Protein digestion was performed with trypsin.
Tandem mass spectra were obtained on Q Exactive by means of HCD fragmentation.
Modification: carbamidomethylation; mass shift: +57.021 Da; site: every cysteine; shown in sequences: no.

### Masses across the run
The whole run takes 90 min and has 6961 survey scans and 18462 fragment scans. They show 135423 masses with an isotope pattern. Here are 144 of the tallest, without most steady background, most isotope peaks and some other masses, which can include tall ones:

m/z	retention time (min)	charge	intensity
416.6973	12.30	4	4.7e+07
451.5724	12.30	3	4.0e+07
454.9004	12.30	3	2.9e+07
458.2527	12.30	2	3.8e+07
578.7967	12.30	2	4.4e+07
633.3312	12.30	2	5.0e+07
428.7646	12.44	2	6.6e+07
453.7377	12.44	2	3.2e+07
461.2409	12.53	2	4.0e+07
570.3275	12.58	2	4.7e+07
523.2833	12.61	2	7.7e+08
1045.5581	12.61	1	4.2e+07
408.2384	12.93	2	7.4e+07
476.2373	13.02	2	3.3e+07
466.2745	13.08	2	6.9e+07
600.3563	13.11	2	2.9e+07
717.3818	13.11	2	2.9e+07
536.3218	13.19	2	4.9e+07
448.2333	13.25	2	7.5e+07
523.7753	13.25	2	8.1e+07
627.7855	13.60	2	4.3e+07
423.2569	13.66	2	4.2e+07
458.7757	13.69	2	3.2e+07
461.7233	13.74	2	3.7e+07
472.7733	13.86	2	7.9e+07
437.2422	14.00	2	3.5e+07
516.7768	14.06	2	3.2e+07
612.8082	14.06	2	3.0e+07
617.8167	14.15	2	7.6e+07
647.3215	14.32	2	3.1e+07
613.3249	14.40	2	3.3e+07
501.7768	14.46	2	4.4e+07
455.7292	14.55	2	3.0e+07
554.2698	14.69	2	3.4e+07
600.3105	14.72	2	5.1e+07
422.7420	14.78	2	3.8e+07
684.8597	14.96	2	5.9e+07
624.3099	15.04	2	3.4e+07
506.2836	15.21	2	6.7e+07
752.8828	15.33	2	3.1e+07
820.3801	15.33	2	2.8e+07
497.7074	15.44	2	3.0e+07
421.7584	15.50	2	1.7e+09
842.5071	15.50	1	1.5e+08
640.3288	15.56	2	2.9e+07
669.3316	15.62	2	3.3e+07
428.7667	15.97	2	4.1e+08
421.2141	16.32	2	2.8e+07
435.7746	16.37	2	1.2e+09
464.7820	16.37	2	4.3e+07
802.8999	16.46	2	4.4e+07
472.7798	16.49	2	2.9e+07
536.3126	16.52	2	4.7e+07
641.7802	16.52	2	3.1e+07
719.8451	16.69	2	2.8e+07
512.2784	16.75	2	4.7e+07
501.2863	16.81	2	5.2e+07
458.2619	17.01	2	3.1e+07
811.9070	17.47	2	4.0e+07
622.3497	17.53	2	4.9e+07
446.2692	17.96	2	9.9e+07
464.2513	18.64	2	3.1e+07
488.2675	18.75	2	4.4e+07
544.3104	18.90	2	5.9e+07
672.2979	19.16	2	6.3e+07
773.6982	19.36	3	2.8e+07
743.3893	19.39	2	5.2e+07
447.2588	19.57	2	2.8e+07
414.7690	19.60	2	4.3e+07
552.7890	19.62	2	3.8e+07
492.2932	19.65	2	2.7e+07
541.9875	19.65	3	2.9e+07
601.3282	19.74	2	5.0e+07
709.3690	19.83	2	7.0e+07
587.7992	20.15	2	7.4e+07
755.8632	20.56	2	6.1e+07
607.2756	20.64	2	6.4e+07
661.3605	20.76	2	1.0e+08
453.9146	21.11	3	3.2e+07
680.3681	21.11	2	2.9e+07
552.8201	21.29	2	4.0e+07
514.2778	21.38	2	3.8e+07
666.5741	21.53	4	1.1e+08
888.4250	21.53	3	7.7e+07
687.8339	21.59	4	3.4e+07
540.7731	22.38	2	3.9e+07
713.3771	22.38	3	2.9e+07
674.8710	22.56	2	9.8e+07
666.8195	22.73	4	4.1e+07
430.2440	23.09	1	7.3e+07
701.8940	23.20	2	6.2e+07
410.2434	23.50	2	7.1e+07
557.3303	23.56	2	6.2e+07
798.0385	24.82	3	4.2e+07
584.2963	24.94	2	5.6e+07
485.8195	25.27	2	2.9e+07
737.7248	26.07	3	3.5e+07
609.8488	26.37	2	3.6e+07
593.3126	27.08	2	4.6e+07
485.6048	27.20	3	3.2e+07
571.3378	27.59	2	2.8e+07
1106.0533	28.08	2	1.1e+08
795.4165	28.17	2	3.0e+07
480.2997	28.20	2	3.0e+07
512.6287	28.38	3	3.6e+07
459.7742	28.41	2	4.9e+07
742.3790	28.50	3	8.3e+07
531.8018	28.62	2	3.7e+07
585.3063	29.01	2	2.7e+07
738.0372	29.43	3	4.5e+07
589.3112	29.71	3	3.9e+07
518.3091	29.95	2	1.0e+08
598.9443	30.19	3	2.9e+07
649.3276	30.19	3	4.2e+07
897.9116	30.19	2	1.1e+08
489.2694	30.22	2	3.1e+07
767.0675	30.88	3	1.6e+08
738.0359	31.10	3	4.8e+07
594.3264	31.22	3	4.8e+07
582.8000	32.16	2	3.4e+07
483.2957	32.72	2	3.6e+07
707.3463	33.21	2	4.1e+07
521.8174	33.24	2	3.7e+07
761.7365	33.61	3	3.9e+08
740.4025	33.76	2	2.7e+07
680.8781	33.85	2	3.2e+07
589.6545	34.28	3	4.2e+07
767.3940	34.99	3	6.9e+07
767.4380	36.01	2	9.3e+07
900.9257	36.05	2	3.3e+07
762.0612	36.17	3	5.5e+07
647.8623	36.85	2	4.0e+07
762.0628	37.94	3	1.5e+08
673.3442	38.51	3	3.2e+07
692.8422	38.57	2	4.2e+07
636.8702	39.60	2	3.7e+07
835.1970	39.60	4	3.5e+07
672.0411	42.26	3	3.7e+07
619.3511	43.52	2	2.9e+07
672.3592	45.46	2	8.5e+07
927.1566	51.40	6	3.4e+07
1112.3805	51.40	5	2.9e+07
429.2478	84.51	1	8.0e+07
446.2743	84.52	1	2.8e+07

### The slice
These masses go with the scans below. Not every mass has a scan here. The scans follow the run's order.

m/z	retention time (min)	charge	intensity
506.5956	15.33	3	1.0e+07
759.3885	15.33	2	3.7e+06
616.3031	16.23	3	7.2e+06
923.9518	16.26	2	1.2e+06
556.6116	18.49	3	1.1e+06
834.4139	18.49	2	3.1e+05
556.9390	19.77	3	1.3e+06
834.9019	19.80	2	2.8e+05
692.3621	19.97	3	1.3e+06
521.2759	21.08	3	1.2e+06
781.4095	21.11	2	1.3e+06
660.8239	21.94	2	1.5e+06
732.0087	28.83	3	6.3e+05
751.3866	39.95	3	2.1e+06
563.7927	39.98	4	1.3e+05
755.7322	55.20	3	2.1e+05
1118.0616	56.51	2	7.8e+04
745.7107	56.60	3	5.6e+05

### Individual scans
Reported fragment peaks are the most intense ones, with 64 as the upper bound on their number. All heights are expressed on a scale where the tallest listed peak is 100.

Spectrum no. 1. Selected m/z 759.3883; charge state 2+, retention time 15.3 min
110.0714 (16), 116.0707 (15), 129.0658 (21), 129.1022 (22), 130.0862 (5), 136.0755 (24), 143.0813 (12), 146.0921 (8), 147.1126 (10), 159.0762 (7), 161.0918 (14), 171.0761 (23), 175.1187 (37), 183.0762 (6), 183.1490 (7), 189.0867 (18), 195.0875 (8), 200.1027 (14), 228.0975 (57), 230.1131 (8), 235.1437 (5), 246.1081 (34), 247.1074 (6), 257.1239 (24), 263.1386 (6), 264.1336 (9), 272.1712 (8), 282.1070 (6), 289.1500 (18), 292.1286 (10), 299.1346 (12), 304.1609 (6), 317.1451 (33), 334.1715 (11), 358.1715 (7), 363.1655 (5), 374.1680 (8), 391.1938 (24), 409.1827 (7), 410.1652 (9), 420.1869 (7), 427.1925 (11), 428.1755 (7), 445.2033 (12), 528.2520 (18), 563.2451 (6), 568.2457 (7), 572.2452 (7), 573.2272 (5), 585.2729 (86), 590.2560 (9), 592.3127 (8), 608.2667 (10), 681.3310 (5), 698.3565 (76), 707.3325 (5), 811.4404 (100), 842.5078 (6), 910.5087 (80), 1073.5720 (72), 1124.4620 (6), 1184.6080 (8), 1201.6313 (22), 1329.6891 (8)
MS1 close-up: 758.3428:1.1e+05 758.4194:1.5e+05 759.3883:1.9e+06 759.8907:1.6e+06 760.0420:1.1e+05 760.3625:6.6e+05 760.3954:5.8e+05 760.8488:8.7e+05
Top candidate: STGAQYVILGHSER (99%)
Annotation:
y1	175.1187
y2	304.1609
y3	391.1938
y4	528.2520
y5	585.2729
y6	698.3565
y7	811.4404
y8	910.5087
y9	1073.5720
y10	1201.6313
y12	1329.6891
b2	189.0867
b3	246.1081
b4	317.1451
b5	445.2033
b6	608.2667
b7	707.3325
y3-17	374.1680
y5-17	568.2457
y6-17	681.3310
y10-17	1184.6080
y10-18^2+	592.3127
b2-18	171.0761
b3-18	228.0975
b4-18	299.1346
b5-18	427.1925
b5-17	428.1755
b6-18	590.2560
a2	161.0918
a4	289.1500
internal GA	129.0658
internal TG	159.0762
internal GH	195.0875
internal AQ	200.1027
internal TGA	230.1131
internal YV-28	235.1437
internal GAQ	257.1239
internal YV	263.1386
internal QY-28	264.1336
internal QY	292.1286
internal TGAQ	358.1715
internal AQY	363.1655
internal GAQY	420.1869
immonium H	110.0714
immonium Y	136.0755

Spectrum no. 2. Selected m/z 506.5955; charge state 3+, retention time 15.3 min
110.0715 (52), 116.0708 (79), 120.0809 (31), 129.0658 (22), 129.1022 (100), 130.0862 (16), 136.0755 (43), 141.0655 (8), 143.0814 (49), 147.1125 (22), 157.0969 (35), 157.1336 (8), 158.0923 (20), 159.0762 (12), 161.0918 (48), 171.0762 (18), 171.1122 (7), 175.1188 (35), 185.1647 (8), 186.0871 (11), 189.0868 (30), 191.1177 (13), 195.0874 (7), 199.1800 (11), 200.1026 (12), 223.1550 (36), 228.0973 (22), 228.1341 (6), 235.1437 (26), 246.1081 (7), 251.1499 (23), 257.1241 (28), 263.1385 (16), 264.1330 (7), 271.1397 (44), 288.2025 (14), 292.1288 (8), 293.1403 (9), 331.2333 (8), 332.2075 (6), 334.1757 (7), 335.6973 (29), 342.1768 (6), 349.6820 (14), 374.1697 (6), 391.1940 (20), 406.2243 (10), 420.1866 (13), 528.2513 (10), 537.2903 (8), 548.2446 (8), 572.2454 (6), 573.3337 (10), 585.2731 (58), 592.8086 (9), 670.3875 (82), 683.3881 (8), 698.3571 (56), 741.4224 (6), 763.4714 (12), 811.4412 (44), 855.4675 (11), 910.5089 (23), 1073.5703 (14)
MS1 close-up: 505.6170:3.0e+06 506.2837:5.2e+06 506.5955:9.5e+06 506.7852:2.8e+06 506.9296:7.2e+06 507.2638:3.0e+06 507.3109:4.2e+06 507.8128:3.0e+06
Same neutral mass as scan 1, in a different charge state and at about the same time. Recurring here: that scan's y1, y3, y4, y5, y6, y7, y8 and y9.
Top candidate: STGAQYVILGHSER (99%)
Annotation:
y1	175.1188
y3	391.1940
y4	528.2513
y5	585.2731
y5^2+	293.1403
y6	698.3571
y6^2+	349.6820
y7	811.4412
y7^2+	406.2243
y8	910.5089
y9	1073.5703
y9^2+	537.2903
b2	189.0868
b3	246.1081
y1-17	158.0923
y3-17	374.1697
y10-17^2+	592.8086
b2-18	171.0762
b3-18	228.0973
a2	161.0918
internal GAQ	257.1241
internal GAQY	420.1866
immonium H	110.0715
immonium Y	136.0755

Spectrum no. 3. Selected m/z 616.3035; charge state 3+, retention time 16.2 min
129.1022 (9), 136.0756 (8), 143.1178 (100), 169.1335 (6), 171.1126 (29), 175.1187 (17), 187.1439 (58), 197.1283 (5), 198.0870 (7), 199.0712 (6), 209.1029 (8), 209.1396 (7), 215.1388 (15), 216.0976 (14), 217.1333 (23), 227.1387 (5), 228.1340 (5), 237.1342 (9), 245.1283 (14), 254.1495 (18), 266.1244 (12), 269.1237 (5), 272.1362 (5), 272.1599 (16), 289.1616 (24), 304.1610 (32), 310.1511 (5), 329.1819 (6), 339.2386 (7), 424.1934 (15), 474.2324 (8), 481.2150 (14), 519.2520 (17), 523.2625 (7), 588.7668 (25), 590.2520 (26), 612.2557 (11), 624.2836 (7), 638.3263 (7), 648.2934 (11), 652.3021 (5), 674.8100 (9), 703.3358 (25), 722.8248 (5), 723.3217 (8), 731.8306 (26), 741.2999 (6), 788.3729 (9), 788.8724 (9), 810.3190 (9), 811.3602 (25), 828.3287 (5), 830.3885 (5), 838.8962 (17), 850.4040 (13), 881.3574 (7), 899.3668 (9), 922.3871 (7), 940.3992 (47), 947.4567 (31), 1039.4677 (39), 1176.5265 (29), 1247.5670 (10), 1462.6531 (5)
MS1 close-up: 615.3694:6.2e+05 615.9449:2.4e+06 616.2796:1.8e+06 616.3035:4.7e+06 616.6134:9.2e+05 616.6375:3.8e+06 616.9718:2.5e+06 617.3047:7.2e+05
Top candidate: GITINTAHVEYETENR (99%)
Annotation:
y1	175.1187
y2	289.1616
y4	519.2520
y5	648.2934
y6	811.3602
y7	940.3992
y8	1039.4677
y9	1176.5265
y9^2+	588.7668
y10	1247.5670
y10^2+	624.2836
y11^2+	674.8100
y12	1462.6531
y12^2+	731.8306
y13^2+	788.3729
y14^2+	838.8962
b2	171.1126
b3	272.1599
y2-17	272.1362
y7-18	922.3871
y12-18^2+	722.8248
y12-17^2+	723.3217
y14-17^2+	830.3885
b3-18	254.1495
a2	143.1178
internal IT-28	187.1439
internal IT-18	197.1283
internal NT-18	198.0870
internal AH	209.1029
internal HV-28	209.1396
internal IT	215.1388
internal NT	216.0976
internal IN	228.1340
internal HV	237.1342
internal TAH	310.1511
internal TIN	329.1819
internal NTAH	424.1934
immonium Y	136.0756
y13^2+ iso1	788.8724

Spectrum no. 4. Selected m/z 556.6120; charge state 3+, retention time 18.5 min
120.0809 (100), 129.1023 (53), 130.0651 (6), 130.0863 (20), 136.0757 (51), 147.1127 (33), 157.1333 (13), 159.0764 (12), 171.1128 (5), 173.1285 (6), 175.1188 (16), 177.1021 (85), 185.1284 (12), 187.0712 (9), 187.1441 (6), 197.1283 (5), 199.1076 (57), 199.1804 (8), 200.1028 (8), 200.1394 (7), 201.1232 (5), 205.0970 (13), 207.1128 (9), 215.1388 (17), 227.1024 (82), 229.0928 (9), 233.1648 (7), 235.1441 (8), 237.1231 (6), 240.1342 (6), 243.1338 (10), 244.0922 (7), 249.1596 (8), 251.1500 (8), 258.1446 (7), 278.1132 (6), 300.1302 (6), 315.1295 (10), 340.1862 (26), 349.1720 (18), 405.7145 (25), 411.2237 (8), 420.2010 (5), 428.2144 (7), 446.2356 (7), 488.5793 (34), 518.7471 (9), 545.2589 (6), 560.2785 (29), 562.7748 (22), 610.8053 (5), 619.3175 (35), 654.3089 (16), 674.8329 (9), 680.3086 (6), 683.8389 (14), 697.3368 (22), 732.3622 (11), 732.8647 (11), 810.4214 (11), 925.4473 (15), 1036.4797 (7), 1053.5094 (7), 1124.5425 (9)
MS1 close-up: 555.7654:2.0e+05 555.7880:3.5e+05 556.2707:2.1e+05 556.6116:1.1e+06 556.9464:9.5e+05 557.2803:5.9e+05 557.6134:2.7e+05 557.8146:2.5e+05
Top candidate: GFPELAQDLHNNGQK (99%)
Annotation:
y1	147.1127
y4	446.2356
y5	560.2785
y6	697.3368
y6^2+	349.1720
y7	810.4214
y7^2+	405.7145
y8	925.4473
y9	1053.5094
y10	1124.5425
y10^2+	562.7748
y11^2+	619.3175
y12^2+	683.8389
y13^2+	732.3622
y13^3+	488.5793
b2	205.0970
y1-18	129.1023
y1-17	130.0863
y2-17	258.1446
y6-17	680.3086
y9-17	1036.4797
y9-17^2+	518.7471
y11-17^2+	610.8053
y12-18^2+	674.8329
a2	177.1021
internal LA-28	157.1333
internal LA	185.1284
internal PE-28	199.1076
internal AQ	200.1028
internal EL-28	215.1388
internal PE	227.1024
internal NN	229.0928
internal EL	243.1338
internal QD	244.0922
internal LH	251.1500
internal NGQ	300.1302
internal AQD	315.1295
internal PEL	340.1862
internal PELA	411.2237
internal LAQD	428.2144
internal PELAQD	654.3089
immonium F	120.0809
y13^2+ iso1	732.8647

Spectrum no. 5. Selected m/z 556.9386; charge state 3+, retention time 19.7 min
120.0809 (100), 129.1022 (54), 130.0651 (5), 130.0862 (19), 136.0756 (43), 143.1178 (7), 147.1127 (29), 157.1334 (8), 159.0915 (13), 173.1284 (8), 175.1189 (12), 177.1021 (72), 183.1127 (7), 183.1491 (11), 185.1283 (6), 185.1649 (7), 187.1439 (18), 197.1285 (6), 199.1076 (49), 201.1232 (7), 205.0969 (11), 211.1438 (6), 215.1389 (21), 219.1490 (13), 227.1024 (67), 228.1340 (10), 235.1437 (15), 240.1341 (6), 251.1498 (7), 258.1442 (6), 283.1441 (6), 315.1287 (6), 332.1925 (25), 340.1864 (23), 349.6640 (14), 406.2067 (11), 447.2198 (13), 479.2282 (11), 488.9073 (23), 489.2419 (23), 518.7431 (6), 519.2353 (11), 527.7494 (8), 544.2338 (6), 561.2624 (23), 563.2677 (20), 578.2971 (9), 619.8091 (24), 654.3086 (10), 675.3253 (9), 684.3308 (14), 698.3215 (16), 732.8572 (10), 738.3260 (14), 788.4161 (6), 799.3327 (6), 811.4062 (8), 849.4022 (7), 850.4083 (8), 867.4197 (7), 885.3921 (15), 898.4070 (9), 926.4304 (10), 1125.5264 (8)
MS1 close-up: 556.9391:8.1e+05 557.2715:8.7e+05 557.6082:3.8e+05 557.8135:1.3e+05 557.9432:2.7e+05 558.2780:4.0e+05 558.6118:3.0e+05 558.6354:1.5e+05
Relative to scan 4, this peptide measures about 0.98 Da heavier. Recurring here: that scan's b2 and y1. Moved by the same mass, divided by the ion's charge: scan 4's y4 to 447.2198, y5 to 561.2624, y6 to 698.3215, y6^2+ to 349.6640, y7 to 811.4062.
Top candidate: GFPELAQDLHNN(deam)GQK (98%)
Annotation:
y1	147.1127
y3	332.1925
y4	447.2198
y5	561.2624
y6	698.3215
y6^2+	349.6640
y7	811.4062
y7^2+	406.2067
y8	926.4304
y9^2+	527.7494
y10	1125.5264
y10^2+	563.2677
y11^2+	619.8091
y12^2+	684.3308
y13^2+	732.8572
y13^3+	488.9073
b2	205.0969
y1-18	129.1022
y1-17	130.0862
y2-17	258.1442
y5-17	544.2338
y9-18^2+	518.7431
y9-17^2+	519.2353
y12-18^2+	675.3253
a2	177.1021
internal LA-28	157.1334
internal LA	185.1283
internal PE-28	199.1076
internal PE	227.1024
internal LH	251.1498
internal AQD	315.1287
internal PEL	340.1864
internal PELAQD	654.3086
immonium F	120.0809
y13^3+ iso1	489.2419

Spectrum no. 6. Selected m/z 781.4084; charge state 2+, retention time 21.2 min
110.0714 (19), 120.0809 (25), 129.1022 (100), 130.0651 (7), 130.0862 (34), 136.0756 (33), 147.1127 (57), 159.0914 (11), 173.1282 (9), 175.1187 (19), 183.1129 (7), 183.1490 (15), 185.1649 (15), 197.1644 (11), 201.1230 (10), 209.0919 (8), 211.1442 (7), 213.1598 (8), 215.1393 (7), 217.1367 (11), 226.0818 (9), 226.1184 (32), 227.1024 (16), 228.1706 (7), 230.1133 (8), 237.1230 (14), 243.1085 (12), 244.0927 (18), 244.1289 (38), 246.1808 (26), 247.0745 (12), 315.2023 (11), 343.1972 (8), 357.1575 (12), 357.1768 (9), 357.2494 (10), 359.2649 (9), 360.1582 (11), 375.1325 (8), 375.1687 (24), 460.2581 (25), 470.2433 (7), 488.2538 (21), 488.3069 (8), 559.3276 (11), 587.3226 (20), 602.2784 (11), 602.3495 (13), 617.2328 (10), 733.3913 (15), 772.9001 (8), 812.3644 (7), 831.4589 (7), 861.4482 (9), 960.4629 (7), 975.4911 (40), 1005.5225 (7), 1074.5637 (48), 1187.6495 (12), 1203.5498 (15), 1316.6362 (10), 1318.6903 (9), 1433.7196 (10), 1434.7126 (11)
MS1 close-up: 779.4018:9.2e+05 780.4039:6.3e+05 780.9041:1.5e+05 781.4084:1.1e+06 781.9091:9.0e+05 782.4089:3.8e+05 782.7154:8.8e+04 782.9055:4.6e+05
Top candidate: KDMIVNQMNELVK (99%)
Annotation:
y1	147.1127
y2	246.1808
y3	359.2649
y4	488.3069
y5	602.3495
y6	733.3913
y7	861.4482
y8	975.4911
y9	1074.5637
y10	1187.6495
y11	1318.6903
y12	1433.7196
b2	244.1289
b3	375.1687
b4	488.2538
b5	587.3226
b8	960.4629
b10	1203.5498
b10^2+	602.2784
b11	1316.6362
y1-18	129.1022
y1-17	130.0862
y2-18	228.1706
b2-18	226.1184
b2-17	227.1024
b3-18	357.1575
b4-18	470.2433
a4	460.2581
a5	559.3276
precursor-17^2+	772.9001
internal IV-28	185.1649
internal IV	213.1598
internal NE-18	226.0818
internal NQ	243.1085
internal NE	244.0927
internal DM	247.0745
internal NEL	357.1768
internal DMI	360.1582
internal MNE	375.1325
y12 iso1	1434.7126

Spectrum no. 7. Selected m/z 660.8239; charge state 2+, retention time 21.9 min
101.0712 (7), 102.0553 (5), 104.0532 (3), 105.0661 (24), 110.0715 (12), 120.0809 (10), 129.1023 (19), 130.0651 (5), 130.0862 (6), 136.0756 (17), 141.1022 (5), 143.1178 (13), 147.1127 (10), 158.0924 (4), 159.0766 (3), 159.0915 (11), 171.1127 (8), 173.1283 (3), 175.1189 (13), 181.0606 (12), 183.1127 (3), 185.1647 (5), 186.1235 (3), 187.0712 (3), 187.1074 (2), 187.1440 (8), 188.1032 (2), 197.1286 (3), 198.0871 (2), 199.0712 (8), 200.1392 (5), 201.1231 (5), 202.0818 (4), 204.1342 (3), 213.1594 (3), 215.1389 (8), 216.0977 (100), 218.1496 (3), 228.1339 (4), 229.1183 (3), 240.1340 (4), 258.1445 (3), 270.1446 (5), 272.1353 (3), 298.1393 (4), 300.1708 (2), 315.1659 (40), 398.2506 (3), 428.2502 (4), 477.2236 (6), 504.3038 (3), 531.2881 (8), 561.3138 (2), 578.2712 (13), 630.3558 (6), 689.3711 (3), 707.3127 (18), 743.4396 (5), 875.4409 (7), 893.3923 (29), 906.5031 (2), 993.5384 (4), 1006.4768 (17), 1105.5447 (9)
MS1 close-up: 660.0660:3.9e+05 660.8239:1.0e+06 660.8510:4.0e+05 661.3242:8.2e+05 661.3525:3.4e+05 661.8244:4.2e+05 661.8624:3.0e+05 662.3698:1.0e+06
Top candidate: SQVLWETGMNR (99%)
Annotation:
y1	175.1189
y4	477.2236
y5	578.2712
y6	707.3127
y7	893.3923
y8	1006.4768
y9	1105.5447
b2	216.0977
b3	315.1659
b4	428.2502
y1-17	158.0924
y2-17	272.1353
b2-18	198.0871
b2-17	199.0712
b3-17	298.1393
a2	188.1032
internal TG	159.0766
internal VL-28	185.1647
internal QV-28	200.1392
internal VL	213.1594
internal QV	228.1339
internal LW	300.1708
immonium Q	101.0712
immonium E	102.0553
immonium M	104.0532
immonium W	159.0915
Apparently also in the isolation window: RGAIYQGEISNL [z=2] - b4 398.2506, b5 561.3138, b6 689.3711, b8 875.4409

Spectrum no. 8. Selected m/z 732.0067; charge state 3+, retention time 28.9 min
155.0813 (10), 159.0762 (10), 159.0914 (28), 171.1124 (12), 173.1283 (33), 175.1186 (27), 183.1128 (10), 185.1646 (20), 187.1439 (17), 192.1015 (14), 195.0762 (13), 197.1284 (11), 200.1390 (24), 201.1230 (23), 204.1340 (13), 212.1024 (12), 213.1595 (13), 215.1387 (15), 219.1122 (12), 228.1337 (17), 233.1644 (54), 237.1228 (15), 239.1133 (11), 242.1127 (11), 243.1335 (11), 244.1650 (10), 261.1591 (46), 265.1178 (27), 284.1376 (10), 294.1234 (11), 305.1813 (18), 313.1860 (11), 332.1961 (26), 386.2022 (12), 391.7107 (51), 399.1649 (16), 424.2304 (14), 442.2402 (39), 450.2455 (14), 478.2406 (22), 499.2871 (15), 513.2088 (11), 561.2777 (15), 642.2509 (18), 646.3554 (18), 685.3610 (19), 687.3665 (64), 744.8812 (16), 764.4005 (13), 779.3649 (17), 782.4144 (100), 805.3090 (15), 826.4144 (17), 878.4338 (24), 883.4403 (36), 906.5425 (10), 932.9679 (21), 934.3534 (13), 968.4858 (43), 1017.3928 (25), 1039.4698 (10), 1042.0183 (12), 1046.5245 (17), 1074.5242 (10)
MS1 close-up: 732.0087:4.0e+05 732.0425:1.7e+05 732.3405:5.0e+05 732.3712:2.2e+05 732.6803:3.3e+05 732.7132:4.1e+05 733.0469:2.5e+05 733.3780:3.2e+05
Top candidate: NPWDEYETIYTPGSVHTGK (98%)
Annotation:
y2	204.1340
y3	305.1813
y4	442.2402
y7	685.3610
y8	782.4144
y8^2+	391.7107
y10	1046.5245
b2	212.1024
b4	513.2088
b5	642.2509
b6	805.3090
b7	934.3534
y4-18	424.2304
y8-18	764.4005
b2-17	195.0762
b8-18	1017.3928
internal PGS	242.1127
internal PWD	399.1649
internal PGSVH	478.2406
immonium W	159.0914

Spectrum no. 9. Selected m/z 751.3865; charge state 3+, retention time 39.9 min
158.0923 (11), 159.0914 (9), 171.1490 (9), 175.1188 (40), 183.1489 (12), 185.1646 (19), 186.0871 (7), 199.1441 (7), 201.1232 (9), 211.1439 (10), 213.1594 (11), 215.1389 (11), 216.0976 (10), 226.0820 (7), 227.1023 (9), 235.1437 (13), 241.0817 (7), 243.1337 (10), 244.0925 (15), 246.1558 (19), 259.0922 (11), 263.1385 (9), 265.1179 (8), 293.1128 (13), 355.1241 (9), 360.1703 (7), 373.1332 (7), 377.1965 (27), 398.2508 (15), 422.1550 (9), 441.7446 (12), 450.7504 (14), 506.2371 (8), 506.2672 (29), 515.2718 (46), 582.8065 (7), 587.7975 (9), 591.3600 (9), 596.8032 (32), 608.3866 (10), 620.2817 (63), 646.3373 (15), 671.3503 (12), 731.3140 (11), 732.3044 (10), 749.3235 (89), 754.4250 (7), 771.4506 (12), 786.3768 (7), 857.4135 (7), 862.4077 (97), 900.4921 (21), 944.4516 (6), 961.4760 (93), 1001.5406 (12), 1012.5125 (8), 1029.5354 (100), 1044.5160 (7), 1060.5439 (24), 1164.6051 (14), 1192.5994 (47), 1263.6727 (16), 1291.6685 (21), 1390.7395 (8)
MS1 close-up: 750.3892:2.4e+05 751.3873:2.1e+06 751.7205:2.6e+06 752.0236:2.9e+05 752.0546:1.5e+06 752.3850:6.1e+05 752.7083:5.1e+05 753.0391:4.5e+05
Top candidate: QLRPLYEEYVVLENEMAR (99%)
Annotation:
y1	175.1188
y2	246.1558
y3	377.1965
y4	506.2371
y5	620.2817
y6	749.3235
y7	862.4077
y8	961.4760
y9	1060.5439
b3	398.2508
b5	608.3866
b6	771.4506
b7	900.4921
b7^2+	450.7504
b8	1029.5354
b8^2+	515.2718
b9	1192.5994
b9^2+	596.8032
b10	1291.6685
b10^2+	646.3373
b11	1390.7395
y1-17	158.0923
y3-17	360.1703
y6-18	731.3140
y6-17	732.3044
y8-17	944.4516
b5-17	591.3600
b6-17	754.4250
b7-18^2+	441.7446
b8-17	1012.5125
b8-18^2+	506.2672
b9-18^2+	587.7975
a8	1001.5406
a9	1164.6051
a10	1263.6727
internal VV-28	171.1490
internal PL-28	183.1489
internal VL-28	185.1646
internal VV	199.1441
internal PL	211.1439
internal VL	213.1594
internal LE-28	215.1389
internal EN-28	216.0976
internal EN-18	226.0820
internal YV-28	235.1437
internal EE-18	241.0817
internal LE	243.1337
internal EN	244.0925
internal EE	259.0922
internal YV	263.1385
internal YE-28	265.1179
internal YE	293.1128
internal ENE-18	355.1241
internal ENE	373.1332
internal YEE	422.1550

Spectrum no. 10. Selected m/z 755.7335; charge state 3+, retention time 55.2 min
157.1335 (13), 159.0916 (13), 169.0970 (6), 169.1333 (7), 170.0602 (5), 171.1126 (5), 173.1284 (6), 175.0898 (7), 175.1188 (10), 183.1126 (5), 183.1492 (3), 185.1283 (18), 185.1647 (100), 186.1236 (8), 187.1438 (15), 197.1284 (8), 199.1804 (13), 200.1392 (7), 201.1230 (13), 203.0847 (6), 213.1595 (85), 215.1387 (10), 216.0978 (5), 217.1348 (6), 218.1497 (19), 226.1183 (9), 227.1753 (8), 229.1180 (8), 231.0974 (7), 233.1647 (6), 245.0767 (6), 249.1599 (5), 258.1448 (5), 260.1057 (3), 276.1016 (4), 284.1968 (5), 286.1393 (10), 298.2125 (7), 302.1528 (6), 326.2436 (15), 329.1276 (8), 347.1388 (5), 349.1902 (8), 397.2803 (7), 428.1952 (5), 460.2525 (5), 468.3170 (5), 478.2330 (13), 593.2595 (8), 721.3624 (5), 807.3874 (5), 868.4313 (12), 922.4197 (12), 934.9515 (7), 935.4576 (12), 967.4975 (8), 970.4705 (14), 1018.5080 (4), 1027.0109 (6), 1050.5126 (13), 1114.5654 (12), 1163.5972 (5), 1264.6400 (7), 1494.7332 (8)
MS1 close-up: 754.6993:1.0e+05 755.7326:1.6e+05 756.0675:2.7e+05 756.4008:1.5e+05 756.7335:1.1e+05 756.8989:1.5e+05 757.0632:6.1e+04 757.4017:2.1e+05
Top candidate: VIIAMGSVTETIKDTIDEMAK (99%)
Annotation:
y2	218.1497
y3	349.1902
y4	478.2330
y5	593.2595
y7	807.3874
y8	922.4197
y9	1050.5126
y10	1163.5972
y11	1264.6400
y13	1494.7332
y17^2+	934.9515
y18^2+	970.4705
y19^2+	1027.0109
b2	213.1595
b3	326.2436
b4	397.2803
y2-18	200.1392
y2-17	201.1230
y19-17^2+	1018.5080
a2	185.1647
internal IA-28	157.1335
internal AM-28	175.0898
internal IA	185.1283
internal TI-28	187.1438
internal TI-18	197.1284
internal II-28	199.1804
internal AM	203.0847
internal TI	215.1387
internal II	227.1753
internal ID	229.1180
internal TE	231.0974
internal DE	245.0767
internal AMG	260.1057
internal MGS	276.1016
internal IIA	298.2125
internal AMGS	347.1388
y17^2+ iso1	935.4576

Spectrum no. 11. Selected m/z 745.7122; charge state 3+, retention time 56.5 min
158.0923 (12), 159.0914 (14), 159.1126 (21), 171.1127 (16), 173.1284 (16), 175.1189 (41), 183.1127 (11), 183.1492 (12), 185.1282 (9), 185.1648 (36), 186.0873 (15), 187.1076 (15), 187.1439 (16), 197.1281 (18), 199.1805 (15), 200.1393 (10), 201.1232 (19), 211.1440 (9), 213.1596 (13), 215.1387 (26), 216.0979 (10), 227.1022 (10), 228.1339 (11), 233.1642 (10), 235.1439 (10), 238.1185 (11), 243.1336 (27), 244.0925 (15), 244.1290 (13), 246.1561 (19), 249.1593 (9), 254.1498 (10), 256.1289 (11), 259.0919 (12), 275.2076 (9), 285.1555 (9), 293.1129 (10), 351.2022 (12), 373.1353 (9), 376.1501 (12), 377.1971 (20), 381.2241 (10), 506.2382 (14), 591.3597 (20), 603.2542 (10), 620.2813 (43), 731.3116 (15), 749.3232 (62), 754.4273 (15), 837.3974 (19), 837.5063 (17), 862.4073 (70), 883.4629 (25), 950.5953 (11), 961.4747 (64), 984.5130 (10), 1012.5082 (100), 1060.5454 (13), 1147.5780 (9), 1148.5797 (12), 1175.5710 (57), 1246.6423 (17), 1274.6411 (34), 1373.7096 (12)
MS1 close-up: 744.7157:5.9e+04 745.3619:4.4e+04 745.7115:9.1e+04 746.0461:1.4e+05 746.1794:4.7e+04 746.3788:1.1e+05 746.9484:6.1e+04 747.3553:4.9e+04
Against scan 9, the neutral mass is about 17.02 Da lighter. Shared peaks include that scan's y2, y3, y4, y5, y6, y7, y8 and y9. Shifted by that mass: scan 9's b3 to 381.2241, b5 to 591.3597, b6 to 754.4273, b7 to 883.4629, b8 to 1012.5082.
Top candidate: (pyro)-QLRPLYEEYVVLENEMAR (99%)
Annotation:
y1	175.1189
y2	246.1561
y3	377.1971
y4	506.2382
y5	620.2813
y6	749.3232
y7	862.4073
y8	961.4747
y9	1060.5454
b3	381.2241
b5	591.3597
b6	754.4273
b7	883.4629
b8	1012.5082
b9	1175.5710
b10	1274.6411
b11	1373.7096
y1-17	158.0923
y5-17	603.2542
y6-18	731.3116
a2	197.1281
a8	984.5130
a9	1147.5780
a10	1246.6423
internal PL-28	183.1492
internal VL-28	185.1648
internal PL	211.1440
internal VL	213.1596
internal LE-28	215.1387
internal EN-28	216.0979
internal LE	243.1336
internal EN	244.0925
internal EE	259.0919
internal YE	293.1129
internal ENE	373.1353
a9 iso1	1148.5797

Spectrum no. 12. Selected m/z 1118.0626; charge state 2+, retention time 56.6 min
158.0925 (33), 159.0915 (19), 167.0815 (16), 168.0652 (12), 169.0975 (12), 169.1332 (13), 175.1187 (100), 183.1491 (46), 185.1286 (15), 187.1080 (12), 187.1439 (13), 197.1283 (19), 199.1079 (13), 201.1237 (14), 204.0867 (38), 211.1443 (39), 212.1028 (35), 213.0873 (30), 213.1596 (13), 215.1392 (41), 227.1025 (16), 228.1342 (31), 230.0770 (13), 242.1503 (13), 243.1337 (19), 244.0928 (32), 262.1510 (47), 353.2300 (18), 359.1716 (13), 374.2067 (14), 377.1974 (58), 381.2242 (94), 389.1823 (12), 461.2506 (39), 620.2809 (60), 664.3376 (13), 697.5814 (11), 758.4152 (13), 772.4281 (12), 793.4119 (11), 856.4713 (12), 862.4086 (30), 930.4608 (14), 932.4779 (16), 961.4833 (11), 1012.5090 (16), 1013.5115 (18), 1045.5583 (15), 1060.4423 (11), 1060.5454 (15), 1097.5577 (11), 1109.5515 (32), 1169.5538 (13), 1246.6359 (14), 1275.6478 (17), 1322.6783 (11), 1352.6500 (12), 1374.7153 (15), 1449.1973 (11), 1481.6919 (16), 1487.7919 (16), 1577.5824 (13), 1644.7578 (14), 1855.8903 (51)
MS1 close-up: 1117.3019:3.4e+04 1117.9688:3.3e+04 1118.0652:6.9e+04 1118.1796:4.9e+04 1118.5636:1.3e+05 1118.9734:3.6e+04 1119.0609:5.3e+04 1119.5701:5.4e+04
The same neutral mass as scan 11, in a different charge state and at about the same time. Recurring here: scan 11's b3, b8, y1, y3, y5, y7, y8 and y9.
Top candidate: (pyro)-QLRPLYEEYVVLENEMAR (99%)
Annotation:
y1	175.1187
y3	377.1974
y5	620.2809
y7	862.4086
y8	961.4833
y9	1060.5454
y11	1352.6500
y12	1481.6919
y13	1644.7578
b3	381.2242
b8	1012.5090
y1-17	158.0925
b4-17	461.2506
a2	197.1283
a3	353.2300
precursor-17^2+	1109.5515
internal PLY	374.2067
b8 iso1	1013.5115

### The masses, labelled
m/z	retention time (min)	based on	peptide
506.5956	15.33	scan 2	STGAQYVILGHSER
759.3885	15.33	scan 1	STGAQYVILGHSER
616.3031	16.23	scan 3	GITINTAHVEYETENR
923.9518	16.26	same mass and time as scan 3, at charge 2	GITINTAHVEYETENR
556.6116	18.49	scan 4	GFPELAQDLHNNGQK
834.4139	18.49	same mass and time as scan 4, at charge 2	GFPELAQDLHNNGQK
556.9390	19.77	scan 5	GFPELAQDLHNN(deam)GQK
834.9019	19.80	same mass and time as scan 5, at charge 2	GFPELAQDLHNN(deam)GQK
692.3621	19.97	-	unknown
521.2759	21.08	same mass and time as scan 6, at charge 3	KDMIVNQMNELVK
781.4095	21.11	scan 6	KDMIVNQMNELVK
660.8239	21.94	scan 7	SQVLWETGMNR
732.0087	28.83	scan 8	NPWDEYETIYTPGSVHTGK
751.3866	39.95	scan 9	QLRPLYEEYVVLENEMAR
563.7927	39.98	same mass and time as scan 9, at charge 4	QLRPLYEEYVVLENEMAR
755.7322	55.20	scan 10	VIIAMGSVTETIKDTIDEMAK
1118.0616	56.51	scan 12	(pyro)-QLRPLYEEYVVLENEMAR
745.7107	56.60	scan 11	(pyro)-QLRPLYEEYVVLENEMAR